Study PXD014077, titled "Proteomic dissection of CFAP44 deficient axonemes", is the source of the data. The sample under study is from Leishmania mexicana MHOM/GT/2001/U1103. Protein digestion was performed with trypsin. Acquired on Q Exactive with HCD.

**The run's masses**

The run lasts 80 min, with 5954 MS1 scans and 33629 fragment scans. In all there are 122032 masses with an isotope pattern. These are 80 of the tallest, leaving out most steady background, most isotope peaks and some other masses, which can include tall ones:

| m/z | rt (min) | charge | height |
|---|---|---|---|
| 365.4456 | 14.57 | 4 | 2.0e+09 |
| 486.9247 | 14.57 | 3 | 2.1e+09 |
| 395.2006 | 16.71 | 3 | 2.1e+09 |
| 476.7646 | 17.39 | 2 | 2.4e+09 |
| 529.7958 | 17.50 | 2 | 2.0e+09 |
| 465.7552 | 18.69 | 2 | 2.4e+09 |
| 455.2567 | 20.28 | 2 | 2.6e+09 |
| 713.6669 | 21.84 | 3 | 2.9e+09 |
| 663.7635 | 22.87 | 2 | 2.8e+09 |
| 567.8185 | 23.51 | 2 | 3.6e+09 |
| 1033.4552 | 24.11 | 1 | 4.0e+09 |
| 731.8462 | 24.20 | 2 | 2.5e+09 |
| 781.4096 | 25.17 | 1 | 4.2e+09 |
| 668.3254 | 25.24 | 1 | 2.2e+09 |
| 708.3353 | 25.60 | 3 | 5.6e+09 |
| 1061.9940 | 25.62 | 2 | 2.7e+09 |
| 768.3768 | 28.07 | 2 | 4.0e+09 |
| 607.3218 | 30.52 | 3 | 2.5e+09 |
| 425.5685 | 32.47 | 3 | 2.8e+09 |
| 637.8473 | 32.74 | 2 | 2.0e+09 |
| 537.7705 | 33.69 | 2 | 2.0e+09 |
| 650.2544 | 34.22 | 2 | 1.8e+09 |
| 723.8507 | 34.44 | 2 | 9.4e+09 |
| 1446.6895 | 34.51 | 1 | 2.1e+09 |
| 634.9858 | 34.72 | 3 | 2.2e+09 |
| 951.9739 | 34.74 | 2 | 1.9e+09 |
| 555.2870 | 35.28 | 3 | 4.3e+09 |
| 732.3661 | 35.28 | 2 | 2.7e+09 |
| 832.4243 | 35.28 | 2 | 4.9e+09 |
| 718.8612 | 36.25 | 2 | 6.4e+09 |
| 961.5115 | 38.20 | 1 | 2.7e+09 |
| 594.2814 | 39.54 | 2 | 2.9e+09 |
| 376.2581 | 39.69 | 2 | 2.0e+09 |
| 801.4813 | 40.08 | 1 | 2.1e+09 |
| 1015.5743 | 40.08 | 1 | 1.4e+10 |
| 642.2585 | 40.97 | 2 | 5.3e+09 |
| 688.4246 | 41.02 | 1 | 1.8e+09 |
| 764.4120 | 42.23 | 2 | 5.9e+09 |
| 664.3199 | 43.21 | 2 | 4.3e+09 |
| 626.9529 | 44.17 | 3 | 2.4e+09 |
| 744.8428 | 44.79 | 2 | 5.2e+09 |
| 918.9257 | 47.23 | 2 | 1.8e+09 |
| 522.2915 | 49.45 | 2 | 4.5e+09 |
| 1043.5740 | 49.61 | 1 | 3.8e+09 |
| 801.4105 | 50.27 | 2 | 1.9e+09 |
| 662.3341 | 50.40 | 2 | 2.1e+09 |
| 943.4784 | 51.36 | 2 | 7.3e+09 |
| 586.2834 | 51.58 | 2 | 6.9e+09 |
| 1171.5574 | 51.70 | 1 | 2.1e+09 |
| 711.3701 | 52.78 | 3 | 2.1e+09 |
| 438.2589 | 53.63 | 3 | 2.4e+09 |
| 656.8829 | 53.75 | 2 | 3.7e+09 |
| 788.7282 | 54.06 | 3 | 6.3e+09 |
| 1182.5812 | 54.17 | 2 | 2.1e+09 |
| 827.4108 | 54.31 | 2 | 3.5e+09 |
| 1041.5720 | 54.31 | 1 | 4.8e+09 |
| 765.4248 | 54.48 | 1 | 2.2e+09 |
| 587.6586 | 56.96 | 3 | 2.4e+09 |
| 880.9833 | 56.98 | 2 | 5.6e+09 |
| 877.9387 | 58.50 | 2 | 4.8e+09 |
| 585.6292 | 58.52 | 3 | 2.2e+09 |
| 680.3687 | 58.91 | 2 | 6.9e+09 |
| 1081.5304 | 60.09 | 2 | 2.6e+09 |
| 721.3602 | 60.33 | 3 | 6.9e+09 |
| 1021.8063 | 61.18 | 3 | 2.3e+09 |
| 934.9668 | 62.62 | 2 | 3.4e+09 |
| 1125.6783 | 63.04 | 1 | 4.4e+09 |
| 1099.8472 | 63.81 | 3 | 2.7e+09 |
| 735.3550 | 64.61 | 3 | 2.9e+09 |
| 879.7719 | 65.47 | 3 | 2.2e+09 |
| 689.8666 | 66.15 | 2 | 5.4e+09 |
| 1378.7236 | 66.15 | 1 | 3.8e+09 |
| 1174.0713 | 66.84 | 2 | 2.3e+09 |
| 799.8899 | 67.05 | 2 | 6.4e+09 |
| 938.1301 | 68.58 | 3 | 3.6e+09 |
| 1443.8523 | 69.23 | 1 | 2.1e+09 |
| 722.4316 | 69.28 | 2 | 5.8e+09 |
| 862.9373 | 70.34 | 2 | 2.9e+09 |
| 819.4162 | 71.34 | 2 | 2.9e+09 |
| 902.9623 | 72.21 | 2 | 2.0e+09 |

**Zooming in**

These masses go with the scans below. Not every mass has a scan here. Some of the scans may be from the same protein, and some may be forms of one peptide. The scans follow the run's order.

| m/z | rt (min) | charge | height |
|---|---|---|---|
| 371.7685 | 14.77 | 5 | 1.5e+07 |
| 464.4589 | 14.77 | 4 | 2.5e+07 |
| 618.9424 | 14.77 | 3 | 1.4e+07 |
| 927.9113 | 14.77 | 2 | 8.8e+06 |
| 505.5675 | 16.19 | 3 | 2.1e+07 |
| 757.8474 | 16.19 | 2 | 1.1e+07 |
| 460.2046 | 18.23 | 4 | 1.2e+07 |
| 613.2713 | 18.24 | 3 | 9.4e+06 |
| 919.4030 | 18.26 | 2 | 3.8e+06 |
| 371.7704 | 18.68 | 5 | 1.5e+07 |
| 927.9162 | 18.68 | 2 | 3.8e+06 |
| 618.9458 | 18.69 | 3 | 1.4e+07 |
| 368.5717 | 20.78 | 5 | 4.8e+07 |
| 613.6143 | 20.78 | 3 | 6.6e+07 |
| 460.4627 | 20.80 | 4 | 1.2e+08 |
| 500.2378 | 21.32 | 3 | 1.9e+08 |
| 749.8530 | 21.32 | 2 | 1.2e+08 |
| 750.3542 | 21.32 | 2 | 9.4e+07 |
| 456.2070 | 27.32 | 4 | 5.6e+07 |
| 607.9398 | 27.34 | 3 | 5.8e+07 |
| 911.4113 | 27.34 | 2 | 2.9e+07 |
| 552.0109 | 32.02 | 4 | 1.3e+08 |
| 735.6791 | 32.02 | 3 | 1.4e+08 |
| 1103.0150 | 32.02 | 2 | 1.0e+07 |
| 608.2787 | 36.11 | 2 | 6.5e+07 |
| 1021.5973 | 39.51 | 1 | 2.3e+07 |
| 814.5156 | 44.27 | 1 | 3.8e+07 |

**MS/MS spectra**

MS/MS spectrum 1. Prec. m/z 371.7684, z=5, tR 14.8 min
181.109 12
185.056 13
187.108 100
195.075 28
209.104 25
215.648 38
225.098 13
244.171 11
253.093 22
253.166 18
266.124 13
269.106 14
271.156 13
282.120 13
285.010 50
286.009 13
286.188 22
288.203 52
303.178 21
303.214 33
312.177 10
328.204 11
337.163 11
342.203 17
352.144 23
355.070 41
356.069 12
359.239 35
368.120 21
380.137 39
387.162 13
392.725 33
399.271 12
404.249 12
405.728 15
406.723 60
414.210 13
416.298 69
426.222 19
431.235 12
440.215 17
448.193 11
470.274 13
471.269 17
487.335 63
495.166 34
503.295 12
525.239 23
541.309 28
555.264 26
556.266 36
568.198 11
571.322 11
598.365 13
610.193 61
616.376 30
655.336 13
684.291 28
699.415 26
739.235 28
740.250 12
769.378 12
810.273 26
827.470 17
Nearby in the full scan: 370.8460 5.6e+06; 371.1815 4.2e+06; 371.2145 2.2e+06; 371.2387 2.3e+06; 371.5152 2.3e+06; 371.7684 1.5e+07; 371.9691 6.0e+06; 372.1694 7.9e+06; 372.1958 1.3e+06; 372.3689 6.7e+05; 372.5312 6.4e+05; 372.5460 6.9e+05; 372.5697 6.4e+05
Assignment: QMHDDEAHQM[Oxidation]EALRK
Probability: 90%
Peak assignments:
244.171	y4(2+)
286.188	y2-NH3
303.214	y2
337.163	internal AHQ
368.120	internal HDD
380.137	b3-NH3
399.271	y3-NH3
416.298	y3
470.274	internal EALR
487.335	y4
495.166	b4-NH3
598.365	y5-H2O
610.193	b5-NH3
616.376	y5
699.415	y6-CH4SO
739.235	b6-NH3
810.273	b7-NH3
827.470	y7-CH4SO

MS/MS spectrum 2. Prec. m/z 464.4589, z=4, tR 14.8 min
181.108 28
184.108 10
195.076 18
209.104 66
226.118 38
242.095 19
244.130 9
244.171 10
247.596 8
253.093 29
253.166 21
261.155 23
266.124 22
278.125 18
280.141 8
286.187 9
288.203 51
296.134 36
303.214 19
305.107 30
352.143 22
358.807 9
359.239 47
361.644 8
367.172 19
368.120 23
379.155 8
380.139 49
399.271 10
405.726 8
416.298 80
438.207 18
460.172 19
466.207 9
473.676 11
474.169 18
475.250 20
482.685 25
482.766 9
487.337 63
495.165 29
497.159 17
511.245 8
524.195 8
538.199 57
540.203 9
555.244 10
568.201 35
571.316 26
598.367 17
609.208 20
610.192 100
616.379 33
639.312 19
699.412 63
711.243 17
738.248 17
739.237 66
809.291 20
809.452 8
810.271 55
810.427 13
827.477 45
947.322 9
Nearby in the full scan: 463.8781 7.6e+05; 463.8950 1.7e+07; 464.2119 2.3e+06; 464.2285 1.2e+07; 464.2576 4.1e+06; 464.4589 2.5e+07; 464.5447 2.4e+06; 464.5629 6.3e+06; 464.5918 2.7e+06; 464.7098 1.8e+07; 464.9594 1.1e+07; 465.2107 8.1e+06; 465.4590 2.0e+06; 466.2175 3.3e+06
The same neutral mass as scan 1, at another charge and at about the same time. Shared peaks include scan 1's y2, y3, y4, y4(2+) and y5.
Assignment: QMHDDEAHQM[Oxidation]EALRK
Probability: 90%
Peak assignments:
181.108	internal AH-CO
209.104	internal AH
242.095	b2-H2O
244.171	y4(2+)
247.596	b4-H2O(2+)
253.093	internal HD
266.124	internal HQ
286.187	y2-NH3
303.214	y2
305.107	b5-H2O(2+)
368.120	internal HDD
379.155	b3-H2O
380.139	b3-NH3
399.271	y3-NH3
416.298	y3
466.207	internal EAHQ
473.676	b8-H2O(2+)
474.169	b8-NH3(2+)
482.685	b8(2+)
487.337	y4
495.165	b4-NH3
497.159	internal HDDE
538.199	b9-NH3(2+)
598.367	y5-H2O
609.208	b5-H2O
610.192	b5-NH3
616.379	y5
699.412	y6-CH4SO
738.248	b6-H2O
739.237	b6-NH3
809.291	b7-H2O
810.271	b7-NH3
827.477	y7-CH4SO
947.322	b8-NH3
Looks chimeric with: SAHAAADKYDVNK [z=3] - y2 261.155, b3 296.134, b4 367.172, b5 438.207, y4 475.250

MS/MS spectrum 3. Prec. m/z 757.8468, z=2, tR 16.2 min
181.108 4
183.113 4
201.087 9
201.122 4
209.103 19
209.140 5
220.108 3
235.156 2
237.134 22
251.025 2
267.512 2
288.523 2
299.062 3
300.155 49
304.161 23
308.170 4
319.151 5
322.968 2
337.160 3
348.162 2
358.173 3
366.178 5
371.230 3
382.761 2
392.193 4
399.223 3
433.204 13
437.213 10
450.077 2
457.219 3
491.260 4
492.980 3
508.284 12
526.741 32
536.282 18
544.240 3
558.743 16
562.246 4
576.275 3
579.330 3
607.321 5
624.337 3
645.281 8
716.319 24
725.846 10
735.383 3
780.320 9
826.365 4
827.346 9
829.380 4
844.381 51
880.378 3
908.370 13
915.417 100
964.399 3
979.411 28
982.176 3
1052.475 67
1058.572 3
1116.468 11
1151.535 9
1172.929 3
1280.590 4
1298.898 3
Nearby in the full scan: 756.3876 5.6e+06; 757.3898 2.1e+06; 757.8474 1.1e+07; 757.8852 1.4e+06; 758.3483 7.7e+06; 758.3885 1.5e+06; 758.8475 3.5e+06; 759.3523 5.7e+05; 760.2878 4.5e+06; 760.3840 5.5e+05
Assignment: VAEVHAQAM[Oxidation]EEER
Probability: 99%
Peak assignments:
300.155	b3
304.161	y2
308.170	internal VHA
337.160	internal HAQ
366.178	internal EVH
371.230	a4
399.223	b4
433.204	y3
437.213	internal AEVH
508.284	a5
526.741	y9-CH4SO(2+)
536.282	b5
544.240	y4-H2O
558.743	y9(2+)
562.246	y4
607.321	b6
645.281	y5-CH4SO
716.319	y6-CH4SO
725.846	precursor-CH4SO(2+)
735.383	b7
780.320	y6
844.381	y7-CH4SO
908.370	y7
915.417	y8-CH4SO
979.411	y8
1052.475	y9-CH4SO
1116.468	y9
1151.535	y10-CH4SO
1280.590	y11-CH4SO

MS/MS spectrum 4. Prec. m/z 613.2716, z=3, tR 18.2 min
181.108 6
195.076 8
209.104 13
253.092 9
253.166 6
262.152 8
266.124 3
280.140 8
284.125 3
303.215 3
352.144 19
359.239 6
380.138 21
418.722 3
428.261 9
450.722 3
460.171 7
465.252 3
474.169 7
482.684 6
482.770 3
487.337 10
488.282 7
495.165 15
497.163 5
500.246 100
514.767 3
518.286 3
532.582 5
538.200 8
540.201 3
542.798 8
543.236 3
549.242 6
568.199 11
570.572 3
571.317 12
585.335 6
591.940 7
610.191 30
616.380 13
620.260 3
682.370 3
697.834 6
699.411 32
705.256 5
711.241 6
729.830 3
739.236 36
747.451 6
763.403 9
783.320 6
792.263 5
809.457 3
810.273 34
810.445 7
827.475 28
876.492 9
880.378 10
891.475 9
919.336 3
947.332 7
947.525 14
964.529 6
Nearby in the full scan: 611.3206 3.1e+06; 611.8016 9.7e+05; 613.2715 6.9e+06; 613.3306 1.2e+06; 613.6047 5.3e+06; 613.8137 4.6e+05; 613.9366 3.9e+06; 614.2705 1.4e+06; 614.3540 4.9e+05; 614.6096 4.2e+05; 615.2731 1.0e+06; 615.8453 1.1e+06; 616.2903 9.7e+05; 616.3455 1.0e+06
Compared with scan 1, the neutral mass is about 17.01 Da lighter. Shared peaks include that scan's y2, y4 and y5.
Assignment: [Gln->pyro-Glu]-QMHDDEAHQM[Oxidation]EALRK
Probability: 99%
Peak assignments:
303.215	y2
352.144	a3
380.138	b3
474.169	b8(2+)
482.770	y8-CH4SO(2+)
487.337	y4
495.165	b4
497.163	internal HDDE
514.767	y8(2+)
532.582	y13(3+)
538.200	b9(2+)
591.940	precursor-CH4SO(3+)
610.191	b5
616.380	y5
697.834	y12-CH4SO(2+)
699.411	y6-CH4SO
711.241	a6
729.830	y12(2+)
739.236	b6
763.403	y6
792.263	b7-H2O
810.273	b7
827.475	y7-CH4SO
891.475	y7
919.336	a8
947.332	b8
964.529	y8-CH4SO
Looks chimeric with: AAHAETFKPVR [z=2] - b3 280.140, y6 747.451, y7 876.492, y8 947.525

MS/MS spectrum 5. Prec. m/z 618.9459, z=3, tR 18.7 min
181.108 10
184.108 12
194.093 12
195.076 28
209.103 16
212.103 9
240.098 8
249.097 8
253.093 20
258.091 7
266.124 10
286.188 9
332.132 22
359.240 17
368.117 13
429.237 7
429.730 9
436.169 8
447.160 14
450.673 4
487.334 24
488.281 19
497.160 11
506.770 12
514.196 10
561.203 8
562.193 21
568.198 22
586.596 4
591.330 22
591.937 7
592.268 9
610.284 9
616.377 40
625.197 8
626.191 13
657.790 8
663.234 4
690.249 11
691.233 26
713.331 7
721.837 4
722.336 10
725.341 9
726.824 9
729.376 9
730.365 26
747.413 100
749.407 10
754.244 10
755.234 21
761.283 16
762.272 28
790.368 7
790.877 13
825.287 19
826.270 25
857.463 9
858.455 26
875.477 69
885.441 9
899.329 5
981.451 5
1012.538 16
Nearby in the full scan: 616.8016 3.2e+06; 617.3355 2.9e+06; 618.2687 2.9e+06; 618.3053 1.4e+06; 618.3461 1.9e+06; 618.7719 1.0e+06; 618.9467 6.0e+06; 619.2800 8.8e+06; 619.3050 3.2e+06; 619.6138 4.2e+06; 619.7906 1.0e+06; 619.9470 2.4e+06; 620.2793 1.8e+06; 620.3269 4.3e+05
Assignment: QM[Oxidation]HDDEAHQMEALRK
Probability: 99%
Peak assignments:
181.108	internal AH-CO
209.103	internal AH
212.103	b2-CH4SO
253.093	internal HD
258.091	b2-H2O
266.124	internal HQ
286.188	y2-NH3
368.117	internal HDD
429.237	y7-H2O(2+)
429.730	y7-NH3(2+)
487.334	y4
497.160	internal HDDE
506.770	y8(2+)
616.377	y5
625.197	b5-H2O
626.191	b5-NH3
713.331	y12-NH3(2+)
721.837	y12(2+)
747.413	y6
754.244	b6-H2O
755.234	b6-NH3
790.368	y13(2+)
825.287	b7-H2O
826.270	b7-NH3
857.463	y7-H2O
858.455	y7-NH3
875.477	y7
1012.538	y8

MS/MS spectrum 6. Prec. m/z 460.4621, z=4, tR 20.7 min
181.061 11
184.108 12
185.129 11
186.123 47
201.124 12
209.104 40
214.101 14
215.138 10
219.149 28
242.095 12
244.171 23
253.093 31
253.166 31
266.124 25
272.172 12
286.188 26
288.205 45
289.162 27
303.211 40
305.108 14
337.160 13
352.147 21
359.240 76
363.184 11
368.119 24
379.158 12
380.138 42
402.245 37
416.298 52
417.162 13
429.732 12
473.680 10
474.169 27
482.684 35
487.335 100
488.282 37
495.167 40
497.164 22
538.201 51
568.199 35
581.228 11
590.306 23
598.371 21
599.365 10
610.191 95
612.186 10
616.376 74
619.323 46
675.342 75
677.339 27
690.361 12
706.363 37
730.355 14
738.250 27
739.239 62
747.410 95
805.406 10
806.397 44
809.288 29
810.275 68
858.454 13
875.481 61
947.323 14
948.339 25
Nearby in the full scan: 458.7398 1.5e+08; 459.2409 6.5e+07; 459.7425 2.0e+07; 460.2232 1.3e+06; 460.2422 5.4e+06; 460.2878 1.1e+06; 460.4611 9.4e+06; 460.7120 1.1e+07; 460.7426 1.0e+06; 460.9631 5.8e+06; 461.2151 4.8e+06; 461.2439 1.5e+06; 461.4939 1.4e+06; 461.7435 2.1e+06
Against scan 1, this peptide measures about 15.99 Da lighter. Shared peaks include scan 1's y2, y3, y4, y4(2+) and y5.
Assignment: QMHDDEAHQMEALRK
Probability: 90%
Peak assignments:
185.129	internal AL
209.104	internal AH
242.095	b2-H2O
244.171	y4(2+)
253.093	internal HD
266.124	internal HQ
286.188	y2-NH3
303.211	y2
305.108	b5-H2O(2+)
337.160	internal AHQ
368.119	internal HDD
379.158	b3-H2O
380.138	b3-NH3
416.298	y3
429.732	y7-NH3(2+)
473.680	b8-H2O(2+)
474.169	b8-NH3(2+)
482.684	b8(2+)
487.335	y4
495.167	b4-NH3
497.164	internal HDDE
538.201	b9-NH3(2+)
598.371	y5-H2O
610.191	b5-NH3
616.376	y5
738.250	b6-H2O
739.239	b6-NH3
747.410	y6
809.288	b7-H2O
810.275	b7-NH3
858.454	y7-NH3
875.481	y7
947.323	b8-NH3

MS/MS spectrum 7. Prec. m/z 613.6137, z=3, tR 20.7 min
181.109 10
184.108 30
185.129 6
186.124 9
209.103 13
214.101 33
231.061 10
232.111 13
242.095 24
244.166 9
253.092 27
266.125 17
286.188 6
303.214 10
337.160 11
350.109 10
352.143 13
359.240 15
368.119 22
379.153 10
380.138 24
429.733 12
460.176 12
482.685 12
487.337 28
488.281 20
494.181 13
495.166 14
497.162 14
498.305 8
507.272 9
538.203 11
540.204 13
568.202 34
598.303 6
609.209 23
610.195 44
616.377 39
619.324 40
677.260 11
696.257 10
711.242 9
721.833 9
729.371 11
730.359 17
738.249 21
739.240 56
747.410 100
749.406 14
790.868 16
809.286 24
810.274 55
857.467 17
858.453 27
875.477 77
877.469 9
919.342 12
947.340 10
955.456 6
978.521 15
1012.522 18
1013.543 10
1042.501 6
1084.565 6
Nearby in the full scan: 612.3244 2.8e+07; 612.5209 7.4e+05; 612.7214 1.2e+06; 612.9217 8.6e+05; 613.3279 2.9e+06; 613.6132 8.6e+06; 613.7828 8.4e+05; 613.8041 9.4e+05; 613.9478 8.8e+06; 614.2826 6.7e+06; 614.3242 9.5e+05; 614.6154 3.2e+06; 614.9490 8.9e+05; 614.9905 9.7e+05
The same neutral mass as scan 6, in a different charge state and at about the same time. Recurring here: scan 6's b8(2+), y2, y4, y5, y6 and y7.
Assignment: QMHDDEAHQMEALRK
Probability: 99%
Peak assignments:
181.109	internal AH-CO
185.129	internal AL
209.103	internal AH
231.061	internal DD
232.111	a2
242.095	b2-H2O
253.092	internal HD
266.125	internal HQ
286.188	y2-NH3
303.214	y2
337.160	internal AHQ
368.119	internal HDD
379.153	b3-H2O
380.138	b3-NH3
429.733	y7-NH3(2+)
482.685	b8(2+)
487.337	y4
494.181	b4-H2O
495.166	b4-NH3
497.162	internal HDDE
538.203	b9-NH3(2+)
598.303	y10-NH3(2+)
609.209	b5-H2O
610.195	b5-NH3
616.377	y5
721.833	y12(2+)
738.249	b6-H2O
739.240	b6-NH3
747.410	y6
809.286	b7-H2O
810.274	b7-NH3
857.467	y7-H2O
858.453	y7-NH3
875.477	y7
947.340	b8-NH3
1012.522	y8

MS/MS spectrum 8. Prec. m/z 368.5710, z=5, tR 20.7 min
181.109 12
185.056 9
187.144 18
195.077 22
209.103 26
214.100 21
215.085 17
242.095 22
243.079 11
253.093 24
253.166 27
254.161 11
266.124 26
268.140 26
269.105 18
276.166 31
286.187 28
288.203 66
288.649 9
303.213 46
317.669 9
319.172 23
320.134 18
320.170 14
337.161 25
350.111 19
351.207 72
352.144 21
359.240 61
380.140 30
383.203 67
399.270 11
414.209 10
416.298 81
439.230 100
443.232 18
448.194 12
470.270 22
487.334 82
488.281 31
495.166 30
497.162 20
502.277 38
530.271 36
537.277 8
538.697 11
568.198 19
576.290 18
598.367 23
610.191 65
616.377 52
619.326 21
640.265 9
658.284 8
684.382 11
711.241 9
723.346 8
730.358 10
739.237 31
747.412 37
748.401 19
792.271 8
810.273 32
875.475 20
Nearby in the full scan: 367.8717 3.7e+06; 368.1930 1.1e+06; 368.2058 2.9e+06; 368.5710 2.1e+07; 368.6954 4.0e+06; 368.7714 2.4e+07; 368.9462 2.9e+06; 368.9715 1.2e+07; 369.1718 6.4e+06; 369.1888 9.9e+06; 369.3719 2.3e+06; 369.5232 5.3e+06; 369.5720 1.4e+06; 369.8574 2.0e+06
The same neutral mass as scan 7, at another charge and at about the same time. Recurring here: scan 7's y2, y4, y5, y6 and y7.
Assignment: QMHDDEAHQMEALRK
Probability: 90%
Peak assignments:
242.095	b2-H2O
243.079	b2-NH3
286.187	y2-NH3
303.213	y2
337.161	internal AHQ
380.140	b3-NH3
399.270	y3-NH3
416.298	y3
470.270	internal EALR
487.334	y4
495.166	b4-NH3
497.162	internal HDDE
598.367	y5-H2O
610.191	b5-NH3
616.377	y5
739.237	b6-NH3
747.412	y6
810.273	b7-NH3
875.475	y7
Looks chimeric with: RPEFHYTR [z=3] - b2 254.161, y2 276.166, b3 383.203, y3 439.230, b4 530.271, y4 576.290

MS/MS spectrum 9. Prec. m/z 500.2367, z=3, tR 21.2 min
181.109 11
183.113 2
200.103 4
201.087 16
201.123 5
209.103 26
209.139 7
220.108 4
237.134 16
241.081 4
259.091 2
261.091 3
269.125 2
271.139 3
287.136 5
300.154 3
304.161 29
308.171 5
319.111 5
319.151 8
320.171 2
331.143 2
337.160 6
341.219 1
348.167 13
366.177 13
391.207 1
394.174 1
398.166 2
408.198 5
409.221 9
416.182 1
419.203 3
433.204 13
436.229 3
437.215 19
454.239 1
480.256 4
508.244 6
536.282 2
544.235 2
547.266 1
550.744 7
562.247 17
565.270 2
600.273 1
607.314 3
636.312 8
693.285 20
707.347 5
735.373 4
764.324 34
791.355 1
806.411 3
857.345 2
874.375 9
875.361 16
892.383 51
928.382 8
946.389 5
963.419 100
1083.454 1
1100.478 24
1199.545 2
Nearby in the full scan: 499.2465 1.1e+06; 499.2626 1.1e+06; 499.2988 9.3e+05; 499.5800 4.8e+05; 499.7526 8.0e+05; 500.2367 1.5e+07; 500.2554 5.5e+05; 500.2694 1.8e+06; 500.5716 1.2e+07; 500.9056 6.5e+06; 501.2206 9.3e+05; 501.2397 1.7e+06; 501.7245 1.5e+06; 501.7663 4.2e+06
Compared with scan 3, the neutral mass is about 15.99 Da lighter. The peaks in common include that scan's b3, b5, b6, b7, y2, y3 and y4. Moved by the same mass, divided by the ion's charge: scan 3's y6 to 764.324, y7 to 892.383, y8 to 963.419, y9 to 1100.478, y9(2+) to 550.744.
Assignment: VAEVHAQAMEEER
Probability: 99%
Peak assignments:
181.109	internal HA-CO
200.103	internal AQ
201.087	internal AE
209.103	internal HA
209.139	internal VH-CO
237.134	internal VH
241.081	internal EE-H2O
259.091	internal EE
261.091	internal ME
271.139	internal AQA
287.136	y2-NH3
300.154	b3
304.161	y2
308.171	internal VHA
331.143	internal QAM
337.160	internal HAQ
348.167	internal EVH-H2O
366.177	internal EVH
408.198	internal HAQA
416.182	y3-NH3
433.204	y3
436.229	internal VHAQ
437.215	internal AEVH
536.282	b5
544.235	y4-H2O
550.744	y9(2+)
562.247	y4
600.273	y10(2+)
607.314	b6
693.285	y5
735.373	b7
764.324	y6
806.411	b8
874.375	y7-H2O
875.361	y7-NH3
892.383	y7
946.389	y8-NH3
963.419	y8
1083.454	y9-NH3
1100.478	y9
1199.545	y10

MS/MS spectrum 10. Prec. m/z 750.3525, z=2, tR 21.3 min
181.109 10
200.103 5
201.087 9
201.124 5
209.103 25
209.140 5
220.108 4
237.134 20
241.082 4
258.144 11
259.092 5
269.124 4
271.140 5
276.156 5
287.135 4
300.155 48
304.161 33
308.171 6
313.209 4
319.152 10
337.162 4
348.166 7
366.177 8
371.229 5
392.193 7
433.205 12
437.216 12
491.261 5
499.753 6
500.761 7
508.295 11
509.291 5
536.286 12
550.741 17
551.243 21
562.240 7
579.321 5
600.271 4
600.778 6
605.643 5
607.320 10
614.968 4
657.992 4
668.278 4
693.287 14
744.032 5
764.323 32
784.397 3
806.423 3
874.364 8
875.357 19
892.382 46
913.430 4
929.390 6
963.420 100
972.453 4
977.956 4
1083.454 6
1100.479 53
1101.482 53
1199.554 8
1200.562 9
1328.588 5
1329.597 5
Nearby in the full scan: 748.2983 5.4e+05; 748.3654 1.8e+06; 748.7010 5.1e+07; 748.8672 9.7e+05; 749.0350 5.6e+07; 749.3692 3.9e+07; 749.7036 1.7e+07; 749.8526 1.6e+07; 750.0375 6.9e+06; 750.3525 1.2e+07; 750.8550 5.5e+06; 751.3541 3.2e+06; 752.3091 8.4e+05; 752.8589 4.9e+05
Assignment: VAEVHAQAMEEER with an M+1 precursor
Probability: 99%
Peak assignments:
181.109	internal HA-CO
200.103	internal AQ
201.087	internal AE
209.103	internal HA
209.140	internal VH-CO
237.134	internal VH
241.082	internal EE-H2O
259.092	internal EE
271.140	internal AQA
287.135	y2-NH3
300.155	b3
304.161	y2
308.171	internal VHA
337.162	internal HAQ
348.166	internal EVH-H2O
366.177	internal EVH
433.205	y3
437.216	internal AEVH
536.286	b5
550.741	y9(2+)
551.243	y9(2+)+i
579.321	a6
607.320	b6
693.287	y5
764.323	y6
806.423	b8
874.364	y7-H2O
875.357	y7-NH3
892.382	y7
963.420	y8
1083.454	y9-NH3
1100.479	y9
1101.482	y9+i
1199.554	y10
1200.562	y10+i
1328.588	y11
1329.597	y11+i

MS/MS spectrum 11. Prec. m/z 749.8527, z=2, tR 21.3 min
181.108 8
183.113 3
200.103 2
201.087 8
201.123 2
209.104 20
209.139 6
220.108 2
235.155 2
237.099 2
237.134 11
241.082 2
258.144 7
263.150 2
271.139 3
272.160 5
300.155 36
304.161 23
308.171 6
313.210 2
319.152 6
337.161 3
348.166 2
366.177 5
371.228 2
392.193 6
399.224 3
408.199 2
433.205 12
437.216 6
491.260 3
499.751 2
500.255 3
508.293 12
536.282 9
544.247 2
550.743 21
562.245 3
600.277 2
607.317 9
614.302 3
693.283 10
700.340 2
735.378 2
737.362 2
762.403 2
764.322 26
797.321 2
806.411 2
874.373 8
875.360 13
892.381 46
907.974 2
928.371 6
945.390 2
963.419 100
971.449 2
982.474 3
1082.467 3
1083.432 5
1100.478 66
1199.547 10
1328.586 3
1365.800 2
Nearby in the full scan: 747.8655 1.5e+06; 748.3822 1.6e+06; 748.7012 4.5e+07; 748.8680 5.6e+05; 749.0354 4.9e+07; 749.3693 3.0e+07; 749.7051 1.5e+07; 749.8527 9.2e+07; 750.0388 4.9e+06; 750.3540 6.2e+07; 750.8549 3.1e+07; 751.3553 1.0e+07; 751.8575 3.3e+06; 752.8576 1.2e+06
Same neutral mass as scan 9, at another charge and at about the same time. The peaks in common include scan 9's y5, y6, y7, y8, y9, y9(2+), y10 and y10(2+).
Assignment: VAEVHAQAMEEER
Probability: 99%
Peak assignments:
181.108	internal HA-CO
200.103	internal AQ
201.087	internal AE
209.104	internal HA
209.139	internal VH-CO
237.134	internal VH
271.139	internal AQA
272.160	a3
300.155	b3
304.161	y2
308.171	internal VHA
337.161	internal HAQ
348.166	internal EVH-H2O
366.177	internal EVH
371.228	a4
399.224	b4
408.199	internal HAQA
433.205	y3
437.216	internal AEVH
536.282	b5
550.743	y9(2+)
562.245	y4
600.277	y10(2+)
607.317	b6
693.283	y5
735.378	b7
764.322	y6
806.411	b8
874.373	y7-H2O
875.360	y7-NH3
892.381	y7
963.419	y8
1082.467	y9-H2O
1100.478	y9
1199.547	y10
1328.586	y11

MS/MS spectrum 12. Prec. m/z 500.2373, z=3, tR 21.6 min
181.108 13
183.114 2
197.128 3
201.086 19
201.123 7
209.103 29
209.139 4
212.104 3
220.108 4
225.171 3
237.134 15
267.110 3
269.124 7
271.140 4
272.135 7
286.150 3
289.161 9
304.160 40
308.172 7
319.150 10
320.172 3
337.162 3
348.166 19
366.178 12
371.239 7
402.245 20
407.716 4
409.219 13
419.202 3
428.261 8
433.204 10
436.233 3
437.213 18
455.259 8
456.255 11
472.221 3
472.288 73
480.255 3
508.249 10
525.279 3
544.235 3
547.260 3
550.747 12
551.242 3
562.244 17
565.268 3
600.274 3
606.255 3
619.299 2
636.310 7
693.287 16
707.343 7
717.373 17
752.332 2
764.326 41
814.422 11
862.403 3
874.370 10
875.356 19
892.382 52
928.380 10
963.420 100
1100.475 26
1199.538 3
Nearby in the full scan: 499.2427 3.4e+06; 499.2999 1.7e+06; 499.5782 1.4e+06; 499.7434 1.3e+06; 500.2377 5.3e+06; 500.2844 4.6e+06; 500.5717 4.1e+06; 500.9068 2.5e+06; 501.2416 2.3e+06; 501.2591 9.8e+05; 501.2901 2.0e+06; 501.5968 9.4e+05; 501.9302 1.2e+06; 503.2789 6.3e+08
Same neutral mass as scan 11, at another charge and at about the same time. The peaks in common include scan 11's y5, y6, y7, y8, y9, y9(2+), y10 and y10(2+).
Assignment: VAEVHAQAMEEER
Probability: 99%
Peak assignments:
181.108	internal HA-CO
201.086	internal AE
209.103	internal HA
209.139	internal VH-CO
237.134	internal VH
271.140	internal AQA
286.150	y2-H2O
304.160	y2
308.172	internal VHA
337.162	internal HAQ
348.166	internal EVH-H2O
366.178	internal EVH
433.204	y3
436.233	internal VHAQ
437.213	internal AEVH
544.235	y4-H2O
550.747	y9(2+)
562.244	y4
600.274	y10(2+)
693.287	y5
717.373	b7-H2O
764.326	y6
874.370	y7-H2O
875.356	y7-NH3
892.382	y7
963.420	y8
1100.475	y9
1199.538	y10

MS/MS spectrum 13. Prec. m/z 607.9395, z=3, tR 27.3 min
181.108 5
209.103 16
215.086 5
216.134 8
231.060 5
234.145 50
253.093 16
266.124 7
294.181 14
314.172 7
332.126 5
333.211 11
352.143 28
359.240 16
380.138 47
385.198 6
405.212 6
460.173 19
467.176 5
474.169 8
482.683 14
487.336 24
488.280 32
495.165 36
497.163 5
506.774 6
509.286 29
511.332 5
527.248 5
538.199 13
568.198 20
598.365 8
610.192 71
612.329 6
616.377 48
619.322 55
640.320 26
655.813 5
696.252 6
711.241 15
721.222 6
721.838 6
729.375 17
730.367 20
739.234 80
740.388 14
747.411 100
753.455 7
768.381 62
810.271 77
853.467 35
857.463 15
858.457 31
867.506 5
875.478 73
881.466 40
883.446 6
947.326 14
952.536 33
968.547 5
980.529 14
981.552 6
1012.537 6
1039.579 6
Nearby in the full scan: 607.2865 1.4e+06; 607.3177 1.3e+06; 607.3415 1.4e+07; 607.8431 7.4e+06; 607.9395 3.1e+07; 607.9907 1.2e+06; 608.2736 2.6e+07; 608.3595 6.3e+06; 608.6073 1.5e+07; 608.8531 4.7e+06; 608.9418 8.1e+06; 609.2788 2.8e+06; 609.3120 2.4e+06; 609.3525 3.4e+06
Compared with scan 4, the neutral mass is about 16.00 Da lighter. The peaks in common include that scan's b5, b6, b7, b8, b8(2+), b9(2+), y4 and y5. Shifted by that mass, divided by the ion's charge: that scan's y6 to 747.411, y7 to 875.478, y8(2+) to 506.774, y12(2+) to 721.838, y13(3+) to 527.248.
Assignment: [Gln->pyro-Glu]-QMHDDEAHQMEALRK
Probability: 99%
Peak assignments:
181.108	internal AH-CO
209.103	internal AH
215.086	a2
231.060	internal DD
253.093	internal HD
266.124	internal HQ
314.172	internal EAL
332.126	internal MEA
352.143	a3
380.138	b3
474.169	b8(2+)
487.336	y4
495.165	b4
497.163	internal HDDE
506.774	y8(2+)
527.248	y13(3+)
538.199	b9(2+)
598.365	y5-H2O
610.192	b5
616.377	y5
655.813	y11-NH3(2+)
711.241	a6
721.222	b6-H2O
721.838	y12(2+)
739.234	b6
747.411	y6
810.271	b7
857.463	y7-H2O
858.457	y7-NH3
875.478	y7
947.326	b8
1012.537	y8
Looks chimeric with: RTPPGMQIVSK [z=2] - y2 234.145, y3 333.211, b5 509.286, b6 640.320, b7 768.381, b8 881.466, b9 980.529

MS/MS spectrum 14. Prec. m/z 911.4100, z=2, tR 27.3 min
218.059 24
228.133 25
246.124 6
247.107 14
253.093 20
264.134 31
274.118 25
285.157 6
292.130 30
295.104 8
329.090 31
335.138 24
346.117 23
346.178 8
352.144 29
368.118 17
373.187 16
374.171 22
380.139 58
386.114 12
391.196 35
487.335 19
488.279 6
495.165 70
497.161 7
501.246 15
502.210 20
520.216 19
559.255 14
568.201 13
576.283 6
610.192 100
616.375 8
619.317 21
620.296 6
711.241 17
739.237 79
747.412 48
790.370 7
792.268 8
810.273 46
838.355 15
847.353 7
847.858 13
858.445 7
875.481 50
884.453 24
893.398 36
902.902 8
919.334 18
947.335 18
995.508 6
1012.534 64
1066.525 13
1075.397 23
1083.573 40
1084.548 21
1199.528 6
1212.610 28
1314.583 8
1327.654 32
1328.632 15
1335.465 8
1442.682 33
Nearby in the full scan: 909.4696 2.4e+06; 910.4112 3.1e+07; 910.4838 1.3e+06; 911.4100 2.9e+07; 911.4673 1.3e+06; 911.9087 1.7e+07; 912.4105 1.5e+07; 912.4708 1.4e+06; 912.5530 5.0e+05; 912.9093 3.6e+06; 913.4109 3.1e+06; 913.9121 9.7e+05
Same neutral mass as scan 13, at another charge and at about the same time. The peaks in common include that scan's b6, b7, b8, y4, y5, y6, y7 and y8.
Assignment: [Gln->pyro-Glu]-QMHDDEAHQMEALRK
Probability: 90%
Peak assignments:
253.093	internal HD
352.144	a3
368.118	internal HDD
380.139	b3
487.335	y4
495.165	b4
497.161	internal HDDE
610.192	b5
616.375	y5
711.241	a6
739.237	b6
747.412	y6
790.370	y13(2+)
792.268	b7-H2O
810.273	b7
838.355	b14(2+)
858.445	y7-NH3
875.481	y7
902.902	precursor-NH3(2+)
919.334	a8
947.335	b8
995.508	y8-NH3
1012.534	y8
1075.397	b9
1083.573	y9
1212.610	y10
1327.654	y11
1335.465	b11
1442.682	y12

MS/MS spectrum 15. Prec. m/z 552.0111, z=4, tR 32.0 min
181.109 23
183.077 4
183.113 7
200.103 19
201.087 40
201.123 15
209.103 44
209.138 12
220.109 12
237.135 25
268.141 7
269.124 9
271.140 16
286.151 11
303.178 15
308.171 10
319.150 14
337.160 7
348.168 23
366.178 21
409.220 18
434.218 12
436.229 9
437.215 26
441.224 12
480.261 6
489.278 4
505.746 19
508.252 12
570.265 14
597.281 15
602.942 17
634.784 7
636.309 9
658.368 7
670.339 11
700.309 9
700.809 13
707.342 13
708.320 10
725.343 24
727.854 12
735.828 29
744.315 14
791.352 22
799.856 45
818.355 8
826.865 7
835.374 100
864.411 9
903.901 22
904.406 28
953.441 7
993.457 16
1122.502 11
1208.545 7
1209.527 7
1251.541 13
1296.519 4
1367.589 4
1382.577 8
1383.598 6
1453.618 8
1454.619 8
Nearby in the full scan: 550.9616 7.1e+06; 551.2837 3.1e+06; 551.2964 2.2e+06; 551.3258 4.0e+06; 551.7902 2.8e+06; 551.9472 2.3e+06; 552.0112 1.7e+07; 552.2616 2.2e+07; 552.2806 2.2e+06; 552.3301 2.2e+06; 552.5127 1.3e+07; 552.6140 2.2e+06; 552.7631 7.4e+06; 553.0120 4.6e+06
Assignment: VAEVHAQAMEEERQYMQR
Probability: 99%
Peak assignments:
183.077	internal AE-H2O
200.103	internal AQ
201.087	internal AE
209.103	y3-NH3(2+)
209.138	internal VH-CO
237.135	internal VH
271.140	internal AQA
286.151	y2-NH3
303.178	y2
308.171	internal VHA
337.160	internal HAQ
348.168	internal EVH-H2O
366.178	internal EVH
434.218	y3
436.229	internal VHAQ
437.215	internal AEVH
441.224	y6(2+)
505.746	y7(2+)
570.265	y8(2+)
597.281	y4
602.942	y14(3+)
634.784	y9(2+)
700.309	y10(2+)
700.809	y10(2+)+i
708.320	y5-NH3
725.343	y5
735.828	y11(2+)
791.352	y12-NH3(2+)
799.856	y12(2+)
826.865	y13-NH3(2+)
835.374	y13(2+)
864.411	y6-NH3
903.901	y14(2+)
904.406	y14(2+)+i
953.441	y15(2+)
993.457	y7-NH3
1122.502	y8-NH3
1251.541	y9-NH3
1382.577	y10-NH3
1453.618	y11-NH3
1454.619	y11-NH3+i

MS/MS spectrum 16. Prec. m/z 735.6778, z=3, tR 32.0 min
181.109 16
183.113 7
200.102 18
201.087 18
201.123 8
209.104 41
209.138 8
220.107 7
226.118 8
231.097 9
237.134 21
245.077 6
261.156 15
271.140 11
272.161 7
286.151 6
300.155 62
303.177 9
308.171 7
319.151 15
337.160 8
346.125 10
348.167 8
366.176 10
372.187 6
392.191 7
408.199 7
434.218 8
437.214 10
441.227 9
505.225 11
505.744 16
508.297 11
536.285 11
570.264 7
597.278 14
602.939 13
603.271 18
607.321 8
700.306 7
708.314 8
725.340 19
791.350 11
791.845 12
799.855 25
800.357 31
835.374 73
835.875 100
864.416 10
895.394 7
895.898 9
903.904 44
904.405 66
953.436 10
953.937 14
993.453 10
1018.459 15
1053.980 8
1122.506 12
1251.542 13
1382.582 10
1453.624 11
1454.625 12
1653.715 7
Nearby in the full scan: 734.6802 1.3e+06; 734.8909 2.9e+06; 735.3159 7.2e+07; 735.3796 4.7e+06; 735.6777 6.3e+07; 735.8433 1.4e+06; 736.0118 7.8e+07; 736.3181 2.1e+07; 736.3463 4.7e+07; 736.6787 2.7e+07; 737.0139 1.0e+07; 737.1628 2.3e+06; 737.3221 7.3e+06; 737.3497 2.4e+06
Same neutral mass as scan 15, at another charge and at about the same time. Recurring here: that scan's y6(2+), y7(2+), y8(2+), y10(2+), y12(2+), y13(2+), y14(2+) and y15(2+).
Assignment: VAEVHAQAMEEERQYMQR
Probability: 99%
Peak assignments:
181.109	internal HA-CO
200.102	internal AQ
201.087	internal AE
209.104	internal HA
209.138	internal VH-CO
237.134	internal VH
271.140	internal AQA
272.161	a3
286.151	y2-NH3
300.155	b3
303.177	y2
308.171	internal VHA
337.160	internal HAQ
348.167	internal EVH-H2O
366.176	internal EVH
408.199	internal HAQA
434.218	y3
437.214	internal AEVH
441.227	y6(2+)
505.744	y7(2+)
536.285	b5
570.264	y8(2+)
597.278	y4
607.321	b6
700.306	y10(2+)
708.314	y5-NH3
725.340	y5
791.350	y12-NH3(2+)
791.845	y12-NH3(2+)+i
799.855	y12(2+)
800.357	y12(2+)+i
835.374	y13(2+)
835.875	y13(2+)+i
864.416	y6-NH3
895.394	y14-NH3(2+)
895.898	y14-NH3(2+)+i
903.904	y14(2+)
904.405	y14(2+)+i
953.436	y15(2+)
953.937	y15(2+)+i
993.453	y7-NH3
1122.506	y8-NH3
1251.542	y9-NH3
1382.582	y10-NH3
1453.624	y11-NH3
1454.625	y11-NH3+i

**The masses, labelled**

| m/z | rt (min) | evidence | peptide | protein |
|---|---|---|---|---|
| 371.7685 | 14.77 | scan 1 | QMHDDEAHQM[Oxidation]EALRK | Trichohyalin-plectin-homology domain-containing protein (E9ATS5) |
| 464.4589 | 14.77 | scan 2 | QMHDDEAHQM[Oxidation]EALRK | Trichohyalin-plectin-homology domain-containing protein (E9ATS5) |
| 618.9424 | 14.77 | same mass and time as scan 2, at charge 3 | QMHDDEAHQM[Oxidation]EALRK | Trichohyalin-plectin-homology domain-containing protein (E9ATS5) |
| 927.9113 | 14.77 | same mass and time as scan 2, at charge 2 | QMHDDEAHQM[Oxidation]EALRK | Trichohyalin-plectin-homology domain-containing protein (E9ATS5) |
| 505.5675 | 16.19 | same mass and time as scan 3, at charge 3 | VAEVHAQAM[Oxidation]EEER | Trichohyalin-plectin-homology domain-containing protein (E9ATS5) |
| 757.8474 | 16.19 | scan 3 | VAEVHAQAM[Oxidation]EEER | Trichohyalin-plectin-homology domain-containing protein (E9ATS5) |
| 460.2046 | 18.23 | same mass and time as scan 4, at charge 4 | [Gln->pyro-Glu]-QMHDDEAHQM[Oxidation]EALRK | Trichohyalin-plectin-homology domain-containing protein (E9ATS5) |
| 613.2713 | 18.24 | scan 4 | [Gln->pyro-Glu]-QMHDDEAHQM[Oxidation]EALRK | Trichohyalin-plectin-homology domain-containing protein (E9ATS5) |
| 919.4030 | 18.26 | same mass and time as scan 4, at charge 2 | [Gln->pyro-Glu]-QMHDDEAHQM[Oxidation]EALRK | Trichohyalin-plectin-homology domain-containing protein (E9ATS5) |
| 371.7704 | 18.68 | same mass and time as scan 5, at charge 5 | QM[Oxidation]HDDEAHQMEALRK | Trichohyalin-plectin-homology domain-containing protein (E9ATS5) |
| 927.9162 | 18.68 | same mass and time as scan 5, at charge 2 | QM[Oxidation]HDDEAHQMEALRK | Trichohyalin-plectin-homology domain-containing protein (E9ATS5) |
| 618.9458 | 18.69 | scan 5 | QM[Oxidation]HDDEAHQMEALRK | Trichohyalin-plectin-homology domain-containing protein (E9ATS5) |
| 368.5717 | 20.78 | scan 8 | QMHDDEAHQMEALRK | Trichohyalin-plectin-homology domain-containing protein (E9ATS5) |
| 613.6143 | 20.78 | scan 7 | QMHDDEAHQMEALRK | Trichohyalin-plectin-homology domain-containing protein (E9ATS5) |
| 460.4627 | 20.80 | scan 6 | QMHDDEAHQMEALRK | Trichohyalin-plectin-homology domain-containing protein (E9ATS5) |
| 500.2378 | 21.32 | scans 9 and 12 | VAEVHAQAMEEER | Trichohyalin-plectin-homology domain-containing protein (E9ATS5) |
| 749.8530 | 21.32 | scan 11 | VAEVHAQAMEEER | Trichohyalin-plectin-homology domain-containing protein (E9ATS5) |
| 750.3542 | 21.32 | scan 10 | VAEVHAQAMEEER with an M+1 precursor | Trichohyalin-plectin-homology domain-containing protein (E9ATS5) |
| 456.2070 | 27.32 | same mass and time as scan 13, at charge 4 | [Gln->pyro-Glu]-QMHDDEAHQMEALRK | Trichohyalin-plectin-homology domain-containing protein (E9ATS5) |
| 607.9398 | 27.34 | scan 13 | [Gln->pyro-Glu]-QMHDDEAHQMEALRK | Trichohyalin-plectin-homology domain-containing protein (E9ATS5) |
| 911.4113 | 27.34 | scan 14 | [Gln->pyro-Glu]-QMHDDEAHQMEALRK | Trichohyalin-plectin-homology domain-containing protein (E9ATS5) |
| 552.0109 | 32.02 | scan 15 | VAEVHAQAMEEERQYMQR | Trichohyalin-plectin-homology domain-containing protein (E9ATS5) |
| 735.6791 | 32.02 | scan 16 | VAEVHAQAMEEERQYMQR | Trichohyalin-plectin-homology domain-containing protein (E9ATS5) |
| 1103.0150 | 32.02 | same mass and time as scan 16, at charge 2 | VAEVHAQAMEEERQYMQR | Trichohyalin-plectin-homology domain-containing protein (E9ATS5) |
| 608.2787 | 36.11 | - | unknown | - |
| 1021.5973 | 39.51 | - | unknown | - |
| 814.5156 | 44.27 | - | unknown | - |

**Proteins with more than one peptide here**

- Scans 1, 2, 3, 4, 5, 6, 7, 8, 9, 10, 11, 12, 13, 14, 15 and 16: 3 peptides of Trichohyalin-plectin-homology domain-containing protein (LMXM_36_4910, E9ATS5). These scans cover residues 137-151 and 160-177 of its 360 residues.